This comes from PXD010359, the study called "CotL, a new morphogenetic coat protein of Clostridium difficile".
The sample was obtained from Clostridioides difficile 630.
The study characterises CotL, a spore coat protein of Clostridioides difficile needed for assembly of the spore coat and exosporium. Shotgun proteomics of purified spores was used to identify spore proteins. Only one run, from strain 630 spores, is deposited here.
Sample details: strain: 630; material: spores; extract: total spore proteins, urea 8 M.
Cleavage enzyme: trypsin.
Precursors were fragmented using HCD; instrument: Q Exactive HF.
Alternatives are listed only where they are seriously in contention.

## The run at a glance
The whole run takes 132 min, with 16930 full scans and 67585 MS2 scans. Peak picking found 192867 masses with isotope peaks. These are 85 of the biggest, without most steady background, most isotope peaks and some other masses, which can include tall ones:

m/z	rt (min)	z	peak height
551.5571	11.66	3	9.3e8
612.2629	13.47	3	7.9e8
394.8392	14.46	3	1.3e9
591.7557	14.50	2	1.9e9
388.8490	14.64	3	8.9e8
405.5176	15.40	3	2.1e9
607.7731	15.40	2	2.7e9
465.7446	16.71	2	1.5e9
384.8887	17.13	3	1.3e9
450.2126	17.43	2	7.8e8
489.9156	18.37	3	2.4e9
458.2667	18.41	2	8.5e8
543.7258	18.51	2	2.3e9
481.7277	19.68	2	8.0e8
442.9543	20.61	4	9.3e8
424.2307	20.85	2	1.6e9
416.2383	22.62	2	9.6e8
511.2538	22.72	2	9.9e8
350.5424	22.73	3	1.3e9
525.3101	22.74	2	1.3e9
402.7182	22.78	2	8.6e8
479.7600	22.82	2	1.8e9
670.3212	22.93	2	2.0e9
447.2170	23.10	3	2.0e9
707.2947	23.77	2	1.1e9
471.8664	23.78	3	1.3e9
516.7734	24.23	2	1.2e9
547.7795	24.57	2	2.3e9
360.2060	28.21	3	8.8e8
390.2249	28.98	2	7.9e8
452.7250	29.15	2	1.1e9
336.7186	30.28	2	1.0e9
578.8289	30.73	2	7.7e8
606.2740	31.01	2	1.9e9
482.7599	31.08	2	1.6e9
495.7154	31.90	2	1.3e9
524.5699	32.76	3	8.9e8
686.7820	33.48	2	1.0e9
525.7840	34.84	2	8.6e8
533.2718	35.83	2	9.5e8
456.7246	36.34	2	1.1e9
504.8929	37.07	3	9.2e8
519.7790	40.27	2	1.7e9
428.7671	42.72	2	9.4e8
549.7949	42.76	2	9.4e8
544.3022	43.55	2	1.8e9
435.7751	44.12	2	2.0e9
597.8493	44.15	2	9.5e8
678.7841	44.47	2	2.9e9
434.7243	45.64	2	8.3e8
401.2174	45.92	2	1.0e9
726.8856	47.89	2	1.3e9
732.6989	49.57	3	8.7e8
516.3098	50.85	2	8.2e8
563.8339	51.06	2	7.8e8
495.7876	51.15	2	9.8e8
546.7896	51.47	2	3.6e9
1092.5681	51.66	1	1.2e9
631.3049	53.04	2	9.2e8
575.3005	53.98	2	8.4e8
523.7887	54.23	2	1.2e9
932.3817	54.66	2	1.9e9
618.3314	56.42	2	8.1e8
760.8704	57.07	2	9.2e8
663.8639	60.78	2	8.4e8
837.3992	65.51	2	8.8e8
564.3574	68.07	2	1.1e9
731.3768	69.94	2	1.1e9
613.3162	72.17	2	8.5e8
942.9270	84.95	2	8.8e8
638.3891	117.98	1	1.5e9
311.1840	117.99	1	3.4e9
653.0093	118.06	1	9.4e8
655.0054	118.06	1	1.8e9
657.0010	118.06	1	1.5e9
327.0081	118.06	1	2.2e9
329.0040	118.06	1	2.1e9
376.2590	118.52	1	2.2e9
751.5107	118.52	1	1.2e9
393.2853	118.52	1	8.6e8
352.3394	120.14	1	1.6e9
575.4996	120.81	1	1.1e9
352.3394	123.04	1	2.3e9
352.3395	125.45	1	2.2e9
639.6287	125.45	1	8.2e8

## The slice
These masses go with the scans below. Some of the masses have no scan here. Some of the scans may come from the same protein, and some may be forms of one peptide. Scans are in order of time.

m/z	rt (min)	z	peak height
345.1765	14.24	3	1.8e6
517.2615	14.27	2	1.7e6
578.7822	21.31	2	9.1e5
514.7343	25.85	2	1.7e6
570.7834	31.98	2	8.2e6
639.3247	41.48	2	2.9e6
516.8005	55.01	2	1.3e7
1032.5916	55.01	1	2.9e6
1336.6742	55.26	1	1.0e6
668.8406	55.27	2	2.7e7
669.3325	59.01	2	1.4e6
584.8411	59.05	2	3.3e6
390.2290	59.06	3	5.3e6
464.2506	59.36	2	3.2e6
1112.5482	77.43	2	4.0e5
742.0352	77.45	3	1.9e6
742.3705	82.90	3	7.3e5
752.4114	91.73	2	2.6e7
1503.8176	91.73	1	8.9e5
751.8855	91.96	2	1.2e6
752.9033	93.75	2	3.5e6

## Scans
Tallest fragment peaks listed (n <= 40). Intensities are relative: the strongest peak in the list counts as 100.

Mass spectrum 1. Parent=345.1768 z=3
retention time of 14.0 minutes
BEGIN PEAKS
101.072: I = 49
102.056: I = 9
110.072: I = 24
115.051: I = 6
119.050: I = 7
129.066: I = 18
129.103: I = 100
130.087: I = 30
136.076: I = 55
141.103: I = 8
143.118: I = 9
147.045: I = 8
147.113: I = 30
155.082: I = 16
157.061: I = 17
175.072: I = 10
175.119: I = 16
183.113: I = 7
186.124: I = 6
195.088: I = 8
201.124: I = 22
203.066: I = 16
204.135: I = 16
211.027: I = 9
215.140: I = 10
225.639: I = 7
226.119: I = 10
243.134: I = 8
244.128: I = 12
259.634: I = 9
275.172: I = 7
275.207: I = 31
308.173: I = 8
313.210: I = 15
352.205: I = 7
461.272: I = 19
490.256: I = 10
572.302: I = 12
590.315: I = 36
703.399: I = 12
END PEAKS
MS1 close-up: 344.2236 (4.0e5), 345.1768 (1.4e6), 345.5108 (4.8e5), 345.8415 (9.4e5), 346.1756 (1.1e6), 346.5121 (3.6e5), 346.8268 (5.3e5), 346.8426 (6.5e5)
Proposed peptide: GASDIEADKK (99%)
Explained peaks:
  147.113 y1
  275.207 y2
  461.272 y4
  590.315 y5
  703.399 y6
  352.205 y6^2
  129.066 b2
  129.103 y1-H2O
  130.087 y1-NH3
  572.302 y5-H2O
  101.072 a2
  102.056 Imm-E

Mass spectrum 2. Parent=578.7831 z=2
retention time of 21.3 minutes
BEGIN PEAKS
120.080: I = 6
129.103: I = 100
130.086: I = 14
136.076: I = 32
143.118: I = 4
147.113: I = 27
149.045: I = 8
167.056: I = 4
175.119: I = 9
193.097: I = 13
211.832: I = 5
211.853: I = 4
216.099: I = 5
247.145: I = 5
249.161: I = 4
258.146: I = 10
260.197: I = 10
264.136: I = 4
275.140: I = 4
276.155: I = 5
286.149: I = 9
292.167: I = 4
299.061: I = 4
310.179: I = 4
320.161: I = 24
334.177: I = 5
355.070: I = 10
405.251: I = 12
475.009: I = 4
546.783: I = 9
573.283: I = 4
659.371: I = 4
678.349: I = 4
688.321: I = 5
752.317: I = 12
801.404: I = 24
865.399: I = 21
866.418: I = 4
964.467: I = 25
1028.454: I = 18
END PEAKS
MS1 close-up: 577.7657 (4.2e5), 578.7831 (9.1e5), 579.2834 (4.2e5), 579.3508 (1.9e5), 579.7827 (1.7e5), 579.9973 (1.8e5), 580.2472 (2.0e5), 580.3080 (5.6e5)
Proposed peptide: KYIDDM[+15.9949]VEK (99%)
Explained peaks:
  147.113 y1
  276.155 y2
  752.317 y6
  865.399 y7
  1028.454 y8
  292.167 b2
  405.251 b3
  129.103 y1-H2O
  130.086 y1-NH3
  258.146 y2-H2O
  688.321 y6-CH4SO
  801.404 y7-CH4SO
  964.467 y8-CH4SO
  275.140 b2-NH3
  546.783 precursor-CH4SO^2
  136.076 Imm-Y

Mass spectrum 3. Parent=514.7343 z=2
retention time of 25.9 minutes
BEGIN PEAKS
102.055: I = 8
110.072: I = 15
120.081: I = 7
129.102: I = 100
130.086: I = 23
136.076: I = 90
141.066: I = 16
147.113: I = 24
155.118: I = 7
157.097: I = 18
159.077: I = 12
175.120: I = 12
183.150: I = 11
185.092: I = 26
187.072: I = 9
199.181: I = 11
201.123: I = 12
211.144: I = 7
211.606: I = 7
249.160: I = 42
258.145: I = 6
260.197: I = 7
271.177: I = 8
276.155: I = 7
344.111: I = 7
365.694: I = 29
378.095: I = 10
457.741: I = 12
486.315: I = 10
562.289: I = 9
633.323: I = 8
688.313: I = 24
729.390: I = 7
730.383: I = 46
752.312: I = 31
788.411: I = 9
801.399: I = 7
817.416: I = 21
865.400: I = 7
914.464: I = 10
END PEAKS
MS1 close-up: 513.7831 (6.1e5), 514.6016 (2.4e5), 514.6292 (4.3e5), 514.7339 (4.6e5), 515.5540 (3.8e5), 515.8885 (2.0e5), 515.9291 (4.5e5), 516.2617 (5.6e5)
Against scan 2, this peptide measures about 128.10 Da lighter. The peaks in common include scan 2's y1, y2, y6 and y7.
Proposed peptide: YIDDM[+15.9949]VEK (85%)
Explained peaks:
  147.113 y1
  276.155 y2
  752.312 y6
  865.400 y7
  129.102 y1-H2O
  130.086 y1-NH3
  258.145 y2-H2O
  688.313 y6-CH4SO
  801.399 y7-CH4SO
  249.160 a2
  378.095 internal-DDM[+15.9949]
  102.055 Imm-E
  136.076 Imm-Y

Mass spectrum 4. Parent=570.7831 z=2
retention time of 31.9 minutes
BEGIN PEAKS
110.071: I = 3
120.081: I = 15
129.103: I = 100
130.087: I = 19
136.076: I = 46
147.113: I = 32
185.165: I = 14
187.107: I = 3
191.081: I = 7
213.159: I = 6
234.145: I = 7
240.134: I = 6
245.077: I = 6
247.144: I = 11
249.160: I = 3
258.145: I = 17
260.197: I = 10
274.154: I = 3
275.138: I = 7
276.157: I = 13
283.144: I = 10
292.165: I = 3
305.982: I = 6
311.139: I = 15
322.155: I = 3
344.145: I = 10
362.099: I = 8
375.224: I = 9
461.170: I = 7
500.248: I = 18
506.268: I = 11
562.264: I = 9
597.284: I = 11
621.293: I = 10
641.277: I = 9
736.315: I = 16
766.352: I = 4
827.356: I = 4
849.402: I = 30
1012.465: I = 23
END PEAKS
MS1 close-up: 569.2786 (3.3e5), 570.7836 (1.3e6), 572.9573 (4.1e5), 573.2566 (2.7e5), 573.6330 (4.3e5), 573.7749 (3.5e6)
Against scan 2, this peptide measures about 16.00 Da lighter. The peaks in common include scan 2's b2, y1 and y2. Moved by the same mass: that scan's y6 to 736.315, y7 to 849.402, y8 to 1012.465.
Proposed peptide: KYIDDMVEK (99%)
Explained peaks:
  147.113 y1
  276.157 y2
  375.224 y3
  506.268 y4
  621.293 y5
  736.315 y6
  849.402 y7
  1012.465 y8
  292.165 b2
  766.352 b6
  129.103 y1-H2O
  130.087 y1-NH3
  258.145 y2-H2O
  274.154 b2-H2O
  275.138 b2-NH3
  562.264 precursor-NH3^2
  344.145 internal-IDD
  362.099 internal-DDM
  461.170 internal-DDMV
  136.076 Imm-Y

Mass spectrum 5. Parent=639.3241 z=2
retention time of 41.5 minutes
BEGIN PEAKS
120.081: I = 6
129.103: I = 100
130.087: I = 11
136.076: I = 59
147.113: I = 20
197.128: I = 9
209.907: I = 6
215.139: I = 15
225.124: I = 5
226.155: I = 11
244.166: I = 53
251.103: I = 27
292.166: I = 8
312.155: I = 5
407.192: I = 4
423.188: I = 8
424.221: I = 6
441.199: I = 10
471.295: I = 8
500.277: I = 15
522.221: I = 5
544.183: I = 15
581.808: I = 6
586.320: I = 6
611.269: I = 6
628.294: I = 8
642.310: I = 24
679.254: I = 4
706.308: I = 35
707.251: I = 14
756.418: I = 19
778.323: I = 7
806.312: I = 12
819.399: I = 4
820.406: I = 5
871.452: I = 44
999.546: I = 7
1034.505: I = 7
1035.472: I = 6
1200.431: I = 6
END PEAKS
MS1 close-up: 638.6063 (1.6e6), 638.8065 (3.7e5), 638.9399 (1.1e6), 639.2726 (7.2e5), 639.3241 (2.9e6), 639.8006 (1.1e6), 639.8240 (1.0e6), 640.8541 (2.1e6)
Proposed peptide: DYKN[+0.9840]GIDNLPK (99%)
Explained peaks:
  147.113 y1
  244.166 y2
  471.295 y4
  586.320 y5
  756.418 y7
  871.452 y8
  999.546 y9
  500.277 y9^2
  581.808 y10^2
  407.192 b3
  522.221 b4
  129.103 y1-H2O
  130.087 y1-NH3
  226.155 y2-H2O
  251.103 a2
  292.166 internal-YK
  136.076 Imm-Y

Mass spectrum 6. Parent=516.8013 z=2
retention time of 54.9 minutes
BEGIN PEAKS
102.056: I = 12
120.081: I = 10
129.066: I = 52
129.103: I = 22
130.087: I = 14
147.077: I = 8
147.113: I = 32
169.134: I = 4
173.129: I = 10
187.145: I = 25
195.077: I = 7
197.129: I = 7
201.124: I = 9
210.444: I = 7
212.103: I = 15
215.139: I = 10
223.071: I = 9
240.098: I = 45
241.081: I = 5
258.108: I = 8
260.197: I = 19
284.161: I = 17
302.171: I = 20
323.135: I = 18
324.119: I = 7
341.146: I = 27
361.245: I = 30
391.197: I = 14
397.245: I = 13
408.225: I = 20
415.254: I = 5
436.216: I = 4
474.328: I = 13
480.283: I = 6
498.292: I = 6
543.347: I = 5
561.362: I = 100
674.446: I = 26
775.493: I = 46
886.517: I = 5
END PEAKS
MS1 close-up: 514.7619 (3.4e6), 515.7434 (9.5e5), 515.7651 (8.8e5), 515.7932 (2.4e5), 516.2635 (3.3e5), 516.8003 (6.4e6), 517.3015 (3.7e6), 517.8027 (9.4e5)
Proposed peptide: EQTISLTLK (99%)
Explained peaks:
  147.113 y1
  260.197 y2
  361.245 y3
  474.328 y4
  561.362 y5
  674.446 y6
  775.493 y7
  258.108 b2
  129.103 y1-H2O
  130.087 y1-NH3
  543.347 y5-H2O
  240.098 b2-H2O
  241.081 b2-NH3
  341.146 b3-H2O
  102.056 a1
  173.129 internal-IS-CO
  187.145 internal-TI-CO
  197.129 internal-TI-H2O
  201.124 internal-IS
  215.139 internal-TI
  284.161 internal-TIS-H2O
  302.171 internal-TIS
  415.254 internal-TISL

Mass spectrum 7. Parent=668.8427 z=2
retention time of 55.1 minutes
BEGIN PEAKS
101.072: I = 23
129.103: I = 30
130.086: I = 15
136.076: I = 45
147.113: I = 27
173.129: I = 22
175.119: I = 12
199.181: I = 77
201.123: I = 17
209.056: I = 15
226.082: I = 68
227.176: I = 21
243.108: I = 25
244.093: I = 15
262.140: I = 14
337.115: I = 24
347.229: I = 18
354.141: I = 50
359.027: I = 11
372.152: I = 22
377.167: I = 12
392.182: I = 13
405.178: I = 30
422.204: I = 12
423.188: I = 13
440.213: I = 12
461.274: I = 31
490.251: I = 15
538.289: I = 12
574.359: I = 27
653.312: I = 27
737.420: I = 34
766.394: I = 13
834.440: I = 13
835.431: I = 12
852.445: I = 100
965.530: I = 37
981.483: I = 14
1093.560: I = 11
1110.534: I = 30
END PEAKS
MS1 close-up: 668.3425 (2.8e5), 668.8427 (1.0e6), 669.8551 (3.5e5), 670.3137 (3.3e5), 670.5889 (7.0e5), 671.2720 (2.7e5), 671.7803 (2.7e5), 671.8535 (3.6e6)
Proposed peptide: ENQIDYINSIK (99%)
Explained peaks:
  147.113 y1
  347.229 y3
  461.274 y4
  574.359 y5
  737.420 y6
  852.445 y7
  965.530 y8
  244.093 b2
  372.152 b3
  129.103 y1-H2O
  130.086 y1-NH3
  834.440 y7-H2O
  538.289 y9-H2O^2
  226.082 b2-H2O
  354.141 b3-H2O
  173.129 internal-SI-CO
  201.123 internal-SI
  243.108 internal-NQ
  392.182 internal-IDY
  101.072 Imm-Q
  136.076 Imm-Y
Looks chimeric with: IIENTLYIDDK/2 at m/z 668.85, with b2 227.176, y2 262.140, y3 377.167, y4 490.251, y5 653.312, y6 766.394, y8 981.483, y9 1110.534

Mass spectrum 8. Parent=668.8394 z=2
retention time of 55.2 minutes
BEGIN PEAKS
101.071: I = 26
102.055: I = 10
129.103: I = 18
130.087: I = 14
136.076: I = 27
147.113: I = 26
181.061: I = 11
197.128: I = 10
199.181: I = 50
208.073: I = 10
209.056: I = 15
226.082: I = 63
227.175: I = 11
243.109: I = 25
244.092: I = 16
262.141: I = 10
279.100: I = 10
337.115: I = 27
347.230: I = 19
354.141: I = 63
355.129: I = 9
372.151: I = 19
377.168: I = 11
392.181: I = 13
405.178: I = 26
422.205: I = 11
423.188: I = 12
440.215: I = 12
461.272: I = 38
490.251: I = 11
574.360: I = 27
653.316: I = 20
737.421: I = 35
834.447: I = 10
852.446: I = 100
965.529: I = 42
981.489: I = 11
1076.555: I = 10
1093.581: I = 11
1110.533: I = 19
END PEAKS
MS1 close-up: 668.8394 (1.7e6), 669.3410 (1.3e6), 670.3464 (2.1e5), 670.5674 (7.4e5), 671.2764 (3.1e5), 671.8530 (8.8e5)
Same precursor as scan 7 and at about the same time. Recurring here: scan 7's b3, y1, y3, y4, y5, y6, y7 and y8.
Proposed peptide: ENQIDYINSIK (99%)
Explained peaks:
  147.113 y1
  347.230 y3
  461.272 y4
  574.360 y5
  737.421 y6
  852.446 y7
  965.529 y8
  1093.581 y9
  244.092 b2
  372.151 b3
  129.103 y1-H2O
  130.087 y1-NH3
  834.447 y7-H2O
  1076.555 y9-NH3
  226.082 b2-H2O
  354.141 b3-H2O
  355.129 b3-NH3
  102.055 a1
  243.109 internal-NQ
  392.181 internal-IDY
  101.071 Imm-Q
  136.076 Imm-Y
Looks chimeric with: IIENTLYIDDK/2 at m/z 668.85, with b2 227.175, y2 262.141, y3 377.168, y4 490.251, y5 653.316, y8 981.489, y9 1110.533

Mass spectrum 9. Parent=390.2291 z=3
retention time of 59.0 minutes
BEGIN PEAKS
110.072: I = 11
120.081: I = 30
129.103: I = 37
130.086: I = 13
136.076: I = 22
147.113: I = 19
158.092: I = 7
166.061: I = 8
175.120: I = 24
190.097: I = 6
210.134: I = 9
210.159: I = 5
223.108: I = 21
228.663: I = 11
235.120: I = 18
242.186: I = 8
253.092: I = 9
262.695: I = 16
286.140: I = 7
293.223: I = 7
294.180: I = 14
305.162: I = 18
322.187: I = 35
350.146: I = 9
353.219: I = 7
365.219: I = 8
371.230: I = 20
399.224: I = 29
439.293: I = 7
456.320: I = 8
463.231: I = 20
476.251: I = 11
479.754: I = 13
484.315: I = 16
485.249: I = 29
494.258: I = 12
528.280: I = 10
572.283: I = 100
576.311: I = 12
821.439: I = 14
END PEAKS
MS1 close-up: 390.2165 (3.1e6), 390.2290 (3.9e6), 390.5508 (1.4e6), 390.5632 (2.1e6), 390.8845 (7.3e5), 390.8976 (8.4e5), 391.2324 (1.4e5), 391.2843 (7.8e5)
Proposed peptide: IKEIISYFR (99%)
Explained peaks:
  175.120 y1
  322.187 y2
  485.249 y3
  572.283 y4
  242.186 b2
  371.230 b3
  484.315 b4
  158.092 y1-NH3
  305.162 y2-NH3
  353.219 b3-H2O
  456.320 a4
  120.081 Imm-F
  136.076 Imm-Y
Looks chimeric with: LPHDLVEAFK/3 at m/z 390.22, with y1 147.113, y2 294.180, y3 365.219, b4 463.231, y4 494.258, b5 576.311, y7 821.439

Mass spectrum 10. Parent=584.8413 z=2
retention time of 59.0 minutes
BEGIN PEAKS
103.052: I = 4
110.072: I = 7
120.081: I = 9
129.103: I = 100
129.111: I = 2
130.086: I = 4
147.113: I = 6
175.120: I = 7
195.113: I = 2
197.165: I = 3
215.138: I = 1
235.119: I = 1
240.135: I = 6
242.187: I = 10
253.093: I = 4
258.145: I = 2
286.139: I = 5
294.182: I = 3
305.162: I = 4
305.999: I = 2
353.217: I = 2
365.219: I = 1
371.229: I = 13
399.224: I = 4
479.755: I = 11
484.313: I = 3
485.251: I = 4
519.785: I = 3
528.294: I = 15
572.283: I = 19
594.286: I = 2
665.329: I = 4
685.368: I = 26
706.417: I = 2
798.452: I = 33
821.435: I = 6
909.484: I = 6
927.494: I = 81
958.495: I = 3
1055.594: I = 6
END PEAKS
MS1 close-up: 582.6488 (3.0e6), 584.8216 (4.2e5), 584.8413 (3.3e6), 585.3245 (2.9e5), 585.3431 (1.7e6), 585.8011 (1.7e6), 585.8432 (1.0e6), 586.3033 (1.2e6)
The same neutral mass as scan 9, in a different charge state and at about the same time. The peaks in common include scan 9's b2, b3, b4, y1, y3 and y4.
Proposed peptide: IKEIISYFR (99%)
Explained peaks:
  175.120 y1
  485.251 y3
  572.283 y4
  685.368 y5
  798.452 y6
  927.494 y7
  1055.594 y8
  528.294 y8^2
  242.187 b2
  371.229 b3
  484.313 b4
  305.162 y2-NH3
  909.484 y7-H2O
  519.785 y8-NH3^2
  353.217 b3-H2O
  240.135 internal-KE-H2O
  258.145 internal-KE
  120.081 Imm-F

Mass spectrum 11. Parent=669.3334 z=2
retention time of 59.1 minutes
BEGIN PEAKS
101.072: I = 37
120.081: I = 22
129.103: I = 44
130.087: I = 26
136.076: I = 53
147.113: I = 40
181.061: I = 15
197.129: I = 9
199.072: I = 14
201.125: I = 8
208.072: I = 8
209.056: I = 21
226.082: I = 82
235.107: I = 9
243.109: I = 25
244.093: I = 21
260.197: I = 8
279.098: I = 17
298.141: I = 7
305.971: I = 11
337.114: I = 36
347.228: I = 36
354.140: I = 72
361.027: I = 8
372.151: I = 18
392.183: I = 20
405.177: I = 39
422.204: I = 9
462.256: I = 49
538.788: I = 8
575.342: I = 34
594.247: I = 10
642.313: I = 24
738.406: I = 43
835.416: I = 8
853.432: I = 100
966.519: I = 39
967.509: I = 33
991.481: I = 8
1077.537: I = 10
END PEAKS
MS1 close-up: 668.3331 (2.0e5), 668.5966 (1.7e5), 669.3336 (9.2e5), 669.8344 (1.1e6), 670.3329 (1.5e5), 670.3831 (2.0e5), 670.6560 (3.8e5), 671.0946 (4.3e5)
Relative to scan 7, this peptide measures about 0.98 Da heavier. Recurring here: scan 7's b2, b3, y1 and y3. Shifted by that mass: that scan's y4 to 462.256, y5 to 575.342, y6 to 738.406, y7 to 853.432, y8 to 966.519.
Proposed peptide: ENQIDYIN[+0.9840]SIK (99%)
Explained peaks:
  147.113 y1
  260.197 y2
  347.228 y3
  462.256 y4
  575.342 y5
  738.406 y6
  853.432 y7
  966.519 y8
  244.093 b2
  372.151 b3
  129.103 y1-H2O
  130.087 y1-NH3
  835.416 y7-H2O
  538.788 y9-H2O^2
  226.082 b2-H2O
  354.140 b3-H2O
  201.125 internal-SI
  243.109 internal-NQ
  279.098 internal-DY
  392.183 internal-IDY
  101.072 Imm-Q
  136.076 Imm-Y

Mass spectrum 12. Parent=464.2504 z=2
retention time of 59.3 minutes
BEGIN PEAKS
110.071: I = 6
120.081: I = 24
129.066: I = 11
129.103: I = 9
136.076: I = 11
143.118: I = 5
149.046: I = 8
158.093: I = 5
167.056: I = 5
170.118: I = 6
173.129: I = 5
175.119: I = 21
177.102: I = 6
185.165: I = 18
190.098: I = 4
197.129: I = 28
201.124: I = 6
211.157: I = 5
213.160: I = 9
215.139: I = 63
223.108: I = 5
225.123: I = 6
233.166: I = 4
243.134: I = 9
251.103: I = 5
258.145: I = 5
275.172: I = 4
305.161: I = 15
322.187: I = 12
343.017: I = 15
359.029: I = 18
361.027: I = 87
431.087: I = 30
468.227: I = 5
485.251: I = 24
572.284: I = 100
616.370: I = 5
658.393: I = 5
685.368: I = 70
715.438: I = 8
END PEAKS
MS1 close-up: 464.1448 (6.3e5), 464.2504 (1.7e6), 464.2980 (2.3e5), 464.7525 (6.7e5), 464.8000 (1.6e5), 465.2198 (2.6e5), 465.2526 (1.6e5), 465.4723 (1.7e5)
Relative to scan 9, the neutral mass is about 241.18 Da lighter. Recurring here: that scan's y1, y2, y3 and y4. Shifted by that mass: scan 9's b4 to 243.134 (b2 here).
Proposed peptide: EIISYFR (70%); alternatively ELISYFR (30%)
Explained peaks for the leading candidate:
  175.119 y1
  322.187 y2
  485.251 y3
  572.284 y4
  685.368 y5
  243.134 b2
  158.093 y1-NH3
  305.161 y2-NH3
  468.227 y3-NH3
  225.123 b2-H2O
  215.139 a2
  173.129 internal-IS-CO
  201.124 internal-IS
  223.108 internal-SY-CO
  251.103 internal-SY
  120.081 Imm-F
  136.076 Imm-Y

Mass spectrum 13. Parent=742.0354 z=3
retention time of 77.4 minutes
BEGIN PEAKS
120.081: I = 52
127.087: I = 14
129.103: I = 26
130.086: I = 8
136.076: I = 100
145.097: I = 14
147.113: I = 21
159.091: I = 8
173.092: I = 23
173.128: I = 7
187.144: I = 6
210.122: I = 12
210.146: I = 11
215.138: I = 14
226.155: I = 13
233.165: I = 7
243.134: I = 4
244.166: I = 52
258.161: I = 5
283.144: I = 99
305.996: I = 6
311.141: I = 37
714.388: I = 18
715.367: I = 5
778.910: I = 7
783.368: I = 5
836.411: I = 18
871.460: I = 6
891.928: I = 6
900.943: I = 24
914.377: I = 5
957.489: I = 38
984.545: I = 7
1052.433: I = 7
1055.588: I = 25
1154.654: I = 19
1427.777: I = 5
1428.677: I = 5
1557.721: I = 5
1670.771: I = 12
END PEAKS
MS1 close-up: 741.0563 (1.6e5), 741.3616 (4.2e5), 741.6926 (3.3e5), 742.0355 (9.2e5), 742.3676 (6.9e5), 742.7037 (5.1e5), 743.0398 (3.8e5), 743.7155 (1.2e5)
Proposed peptide: YFLEDESWVAIRPSGTEPK (99%)
Explained peaks:
  147.113 y1
  244.166 y2
  715.367 y7
  871.460 y8
  984.545 y9
  1055.588 y10
  1154.654 y11
  1427.777 y13
  714.388 y13^2
  778.910 y14^2
  836.411 y15^2
  900.943 y16^2
  957.489 y17^2
  311.141 b2
  129.103 y1-H2O
  130.086 y1-NH3
  226.155 y2-H2O
  891.928 y16-H2O^2
  1052.433 b8-H2O
  283.144 a2
  215.138 internal-LE-CO
  243.134 internal-LE
  120.081 Imm-F
  136.076 Imm-Y
  159.091 Imm-W

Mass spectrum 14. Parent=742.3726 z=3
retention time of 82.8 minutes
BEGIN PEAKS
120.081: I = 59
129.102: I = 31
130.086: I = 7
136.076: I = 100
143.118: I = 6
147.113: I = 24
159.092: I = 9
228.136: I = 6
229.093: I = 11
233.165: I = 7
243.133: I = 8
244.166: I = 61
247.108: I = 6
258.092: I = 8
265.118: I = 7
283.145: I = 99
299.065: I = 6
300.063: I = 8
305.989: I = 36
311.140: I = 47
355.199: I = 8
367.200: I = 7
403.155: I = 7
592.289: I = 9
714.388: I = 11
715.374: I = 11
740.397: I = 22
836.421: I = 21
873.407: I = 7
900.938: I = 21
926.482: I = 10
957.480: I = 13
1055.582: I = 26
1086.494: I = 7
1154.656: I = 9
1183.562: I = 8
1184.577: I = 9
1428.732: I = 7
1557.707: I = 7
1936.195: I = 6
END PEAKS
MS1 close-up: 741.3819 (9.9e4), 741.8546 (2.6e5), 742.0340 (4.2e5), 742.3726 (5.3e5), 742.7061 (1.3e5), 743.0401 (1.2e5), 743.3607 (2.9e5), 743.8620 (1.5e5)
Proposed peptide: YFLEDESWVAIRPSGTEPK via the M+1 peak (99%)
Explained peaks:
  147.113 y1
  244.166 y2
  1055.582 y10
  1154.656 y11
  714.388 y13^2
  836.421 y15^2
  900.938 y16^2
  957.480 y17^2
  311.140 b2
  129.102 y1-H2O
  130.086 y1-NH3
  355.199 y3-H2O
  283.145 a2
  243.133 internal-LE
  120.081 Imm-F
  136.076 Imm-Y
  159.092 Imm-W

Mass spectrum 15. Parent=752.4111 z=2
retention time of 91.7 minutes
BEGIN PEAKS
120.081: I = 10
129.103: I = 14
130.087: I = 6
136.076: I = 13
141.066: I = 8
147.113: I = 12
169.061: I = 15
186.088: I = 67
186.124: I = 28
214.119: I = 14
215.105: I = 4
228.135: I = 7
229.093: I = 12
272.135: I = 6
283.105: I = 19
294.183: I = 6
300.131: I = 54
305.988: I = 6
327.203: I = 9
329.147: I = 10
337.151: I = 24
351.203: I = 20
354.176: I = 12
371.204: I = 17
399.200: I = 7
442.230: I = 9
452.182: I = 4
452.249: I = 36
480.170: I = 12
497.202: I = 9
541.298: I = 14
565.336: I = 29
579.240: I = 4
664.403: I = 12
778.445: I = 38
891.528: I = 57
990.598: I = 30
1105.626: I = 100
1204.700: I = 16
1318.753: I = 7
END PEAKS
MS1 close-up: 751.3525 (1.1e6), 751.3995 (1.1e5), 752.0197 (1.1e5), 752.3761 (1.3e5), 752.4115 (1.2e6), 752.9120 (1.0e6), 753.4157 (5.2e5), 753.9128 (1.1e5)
Proposed peptide: ANNVDVLNVLTGFK (99%)
Explained peaks:
  147.113 y1
  294.183 y2
  351.203 y3
  452.249 y4
  565.336 y5
  664.403 y6
  778.445 y7
  891.528 y8
  990.598 y9
  1105.626 y10
  1204.700 y11
  1318.753 y12
  186.088 b2
  300.131 b3
  399.200 b4
  129.103 y1-H2O
  130.087 y1-NH3
  169.061 b2-NH3
  283.105 b3-NH3
  497.202 b5-NH3
  272.135 a3
  371.204 a4
  186.124 internal-NV-CO
  214.119 internal-NV
  228.135 internal-LN
  229.093 internal-NN
  327.203 internal-VLN
  329.147 internal-NVD
  442.230 internal-DVLN
  120.081 Imm-F

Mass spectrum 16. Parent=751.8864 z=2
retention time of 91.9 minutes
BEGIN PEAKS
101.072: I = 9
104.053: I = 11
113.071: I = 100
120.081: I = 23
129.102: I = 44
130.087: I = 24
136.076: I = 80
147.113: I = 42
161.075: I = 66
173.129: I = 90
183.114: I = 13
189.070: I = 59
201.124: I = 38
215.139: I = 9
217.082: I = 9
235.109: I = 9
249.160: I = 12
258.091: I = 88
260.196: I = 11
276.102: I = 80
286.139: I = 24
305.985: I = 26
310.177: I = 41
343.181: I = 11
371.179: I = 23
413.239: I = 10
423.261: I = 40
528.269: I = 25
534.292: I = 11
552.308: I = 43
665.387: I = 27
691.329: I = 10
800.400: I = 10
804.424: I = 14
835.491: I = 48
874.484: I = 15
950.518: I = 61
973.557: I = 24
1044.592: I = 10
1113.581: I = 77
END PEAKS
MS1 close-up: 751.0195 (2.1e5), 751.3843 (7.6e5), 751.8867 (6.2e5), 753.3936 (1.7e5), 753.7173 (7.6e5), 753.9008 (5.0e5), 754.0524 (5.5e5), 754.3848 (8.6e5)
Proposed peptide: GMSLYDGLIELYK via the M+1 peak (99%)
Explained peaks:
  147.113 y1
  310.177 y2
  423.261 y3
  552.308 y4
  665.387 y5
  835.491 y7
  950.518 y8
  1113.581 y9
  189.070 b2
  276.102 b3
  129.102 y1-H2O
  130.087 y1-NH3
  534.292 y4-H2O
  258.091 b3-H2O
  371.179 b4-H2O
  161.075 a2
  173.129 internal-SL-CO
  183.114 internal-SL-H2O
  201.124 internal-SL
  286.139 internal-DGL
  413.239 internal-GLIE
  104.053 Imm-M
  136.076 Imm-Y

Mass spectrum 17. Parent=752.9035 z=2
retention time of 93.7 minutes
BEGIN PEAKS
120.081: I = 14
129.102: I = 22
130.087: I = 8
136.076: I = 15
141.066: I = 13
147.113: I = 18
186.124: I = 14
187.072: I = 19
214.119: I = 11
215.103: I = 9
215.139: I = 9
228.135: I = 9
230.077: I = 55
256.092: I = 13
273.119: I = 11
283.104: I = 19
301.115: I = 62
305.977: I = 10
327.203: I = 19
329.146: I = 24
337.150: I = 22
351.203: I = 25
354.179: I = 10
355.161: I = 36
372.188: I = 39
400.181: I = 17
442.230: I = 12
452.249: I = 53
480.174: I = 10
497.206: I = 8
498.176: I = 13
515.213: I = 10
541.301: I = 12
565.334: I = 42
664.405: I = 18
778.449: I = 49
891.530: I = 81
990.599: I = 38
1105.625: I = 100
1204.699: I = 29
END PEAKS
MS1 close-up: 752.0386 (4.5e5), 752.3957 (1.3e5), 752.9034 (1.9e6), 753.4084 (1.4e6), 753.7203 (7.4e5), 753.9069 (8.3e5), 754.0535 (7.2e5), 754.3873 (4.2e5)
Against scan 15, this peptide measures about 0.98 Da heavier. Recurring here: scan 15's y4, y5, y6, y7, y8, y9, y10 and y11. Shifted by that mass: scan 15's b2 to 187.072, b3 to 301.115, b4 to 400.181.
Proposed peptide: AN[+0.9840]NVDVLNVLTGFK (98%)
Explained peaks:
  147.113 y1
  351.203 y3
  452.249 y4
  565.334 y5
  664.405 y6
  778.449 y7
  891.530 y8
  990.599 y9
  1105.625 y10
  1204.699 y11
  187.072 b2
  301.115 b3
  400.181 b4
  515.213 b5
  129.102 y1-H2O
  130.087 y1-NH3
  283.104 b3-H2O
  497.206 b5-H2O
  498.176 b5-NH3
  273.119 a3
  372.188 a4
  186.124 internal-NV-CO
  214.119 internal-NV
  215.103 internal-VD
  215.139 internal-LT
  228.135 internal-LN
  230.077 internal-N[+0.9840]N
  327.203 internal-VLN
  329.146 internal-N[+0.9840]NV
  442.230 internal-DVLN
  120.081 Imm-F

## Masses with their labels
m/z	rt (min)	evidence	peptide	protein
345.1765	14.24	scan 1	GASDIEADKK	pgm
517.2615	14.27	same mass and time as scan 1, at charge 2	GASDIEADKK	pgm
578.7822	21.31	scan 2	KYIDDM[+15.9949]VEK	pgm
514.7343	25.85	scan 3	YIDDM[+15.9949]VEK	pgm
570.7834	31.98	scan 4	KYIDDMVEK	pgm
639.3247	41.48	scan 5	DYKN[+0.9840]GIDNLPK	pgm
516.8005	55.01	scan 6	EQTISLTLK	pgm
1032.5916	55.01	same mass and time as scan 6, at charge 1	EQTISLTLK	pgm
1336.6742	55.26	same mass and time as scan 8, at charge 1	ENQIDYINSIK	pgm
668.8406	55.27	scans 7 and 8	ENQIDYINSIK	pgm
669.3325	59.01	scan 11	ENQIDYIN[+0.9840]SIK	pgm
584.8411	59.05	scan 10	IKEIISYFR	pgm
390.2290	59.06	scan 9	IKEIISYFR	pgm
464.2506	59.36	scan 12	EIISYFR (I or L uncertain)	pgm
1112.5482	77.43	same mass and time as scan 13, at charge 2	YFLEDESWVAIRPSGTEPK	pgm
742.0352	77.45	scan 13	YFLEDESWVAIRPSGTEPK	pgm
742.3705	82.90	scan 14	YFLEDESWVAIRPSGTEPK via the M+1 peak	pgm
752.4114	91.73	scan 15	ANNVDVLNVLTGFK	pgm
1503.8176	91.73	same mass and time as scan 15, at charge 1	ANNVDVLNVLTGFK	pgm
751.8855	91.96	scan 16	GMSLYDGLIELYK via the M+1 peak	pgm
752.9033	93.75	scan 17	AN[+0.9840]NVDVLNVLTGFK	pgm

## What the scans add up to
- Scans 1, 2, 3, 4, 5, 6, 7, 8, 9, 10, 11, 12, 13, 14, 15, 16 and 17: 11 peptides of Phosphoglucomutase (pgm, Q186D0). These scans cover residues 368-381, 437-449, 456-464, 472-491, 497-507, 513-531, 540-549 and 555-563 of its 565 residues.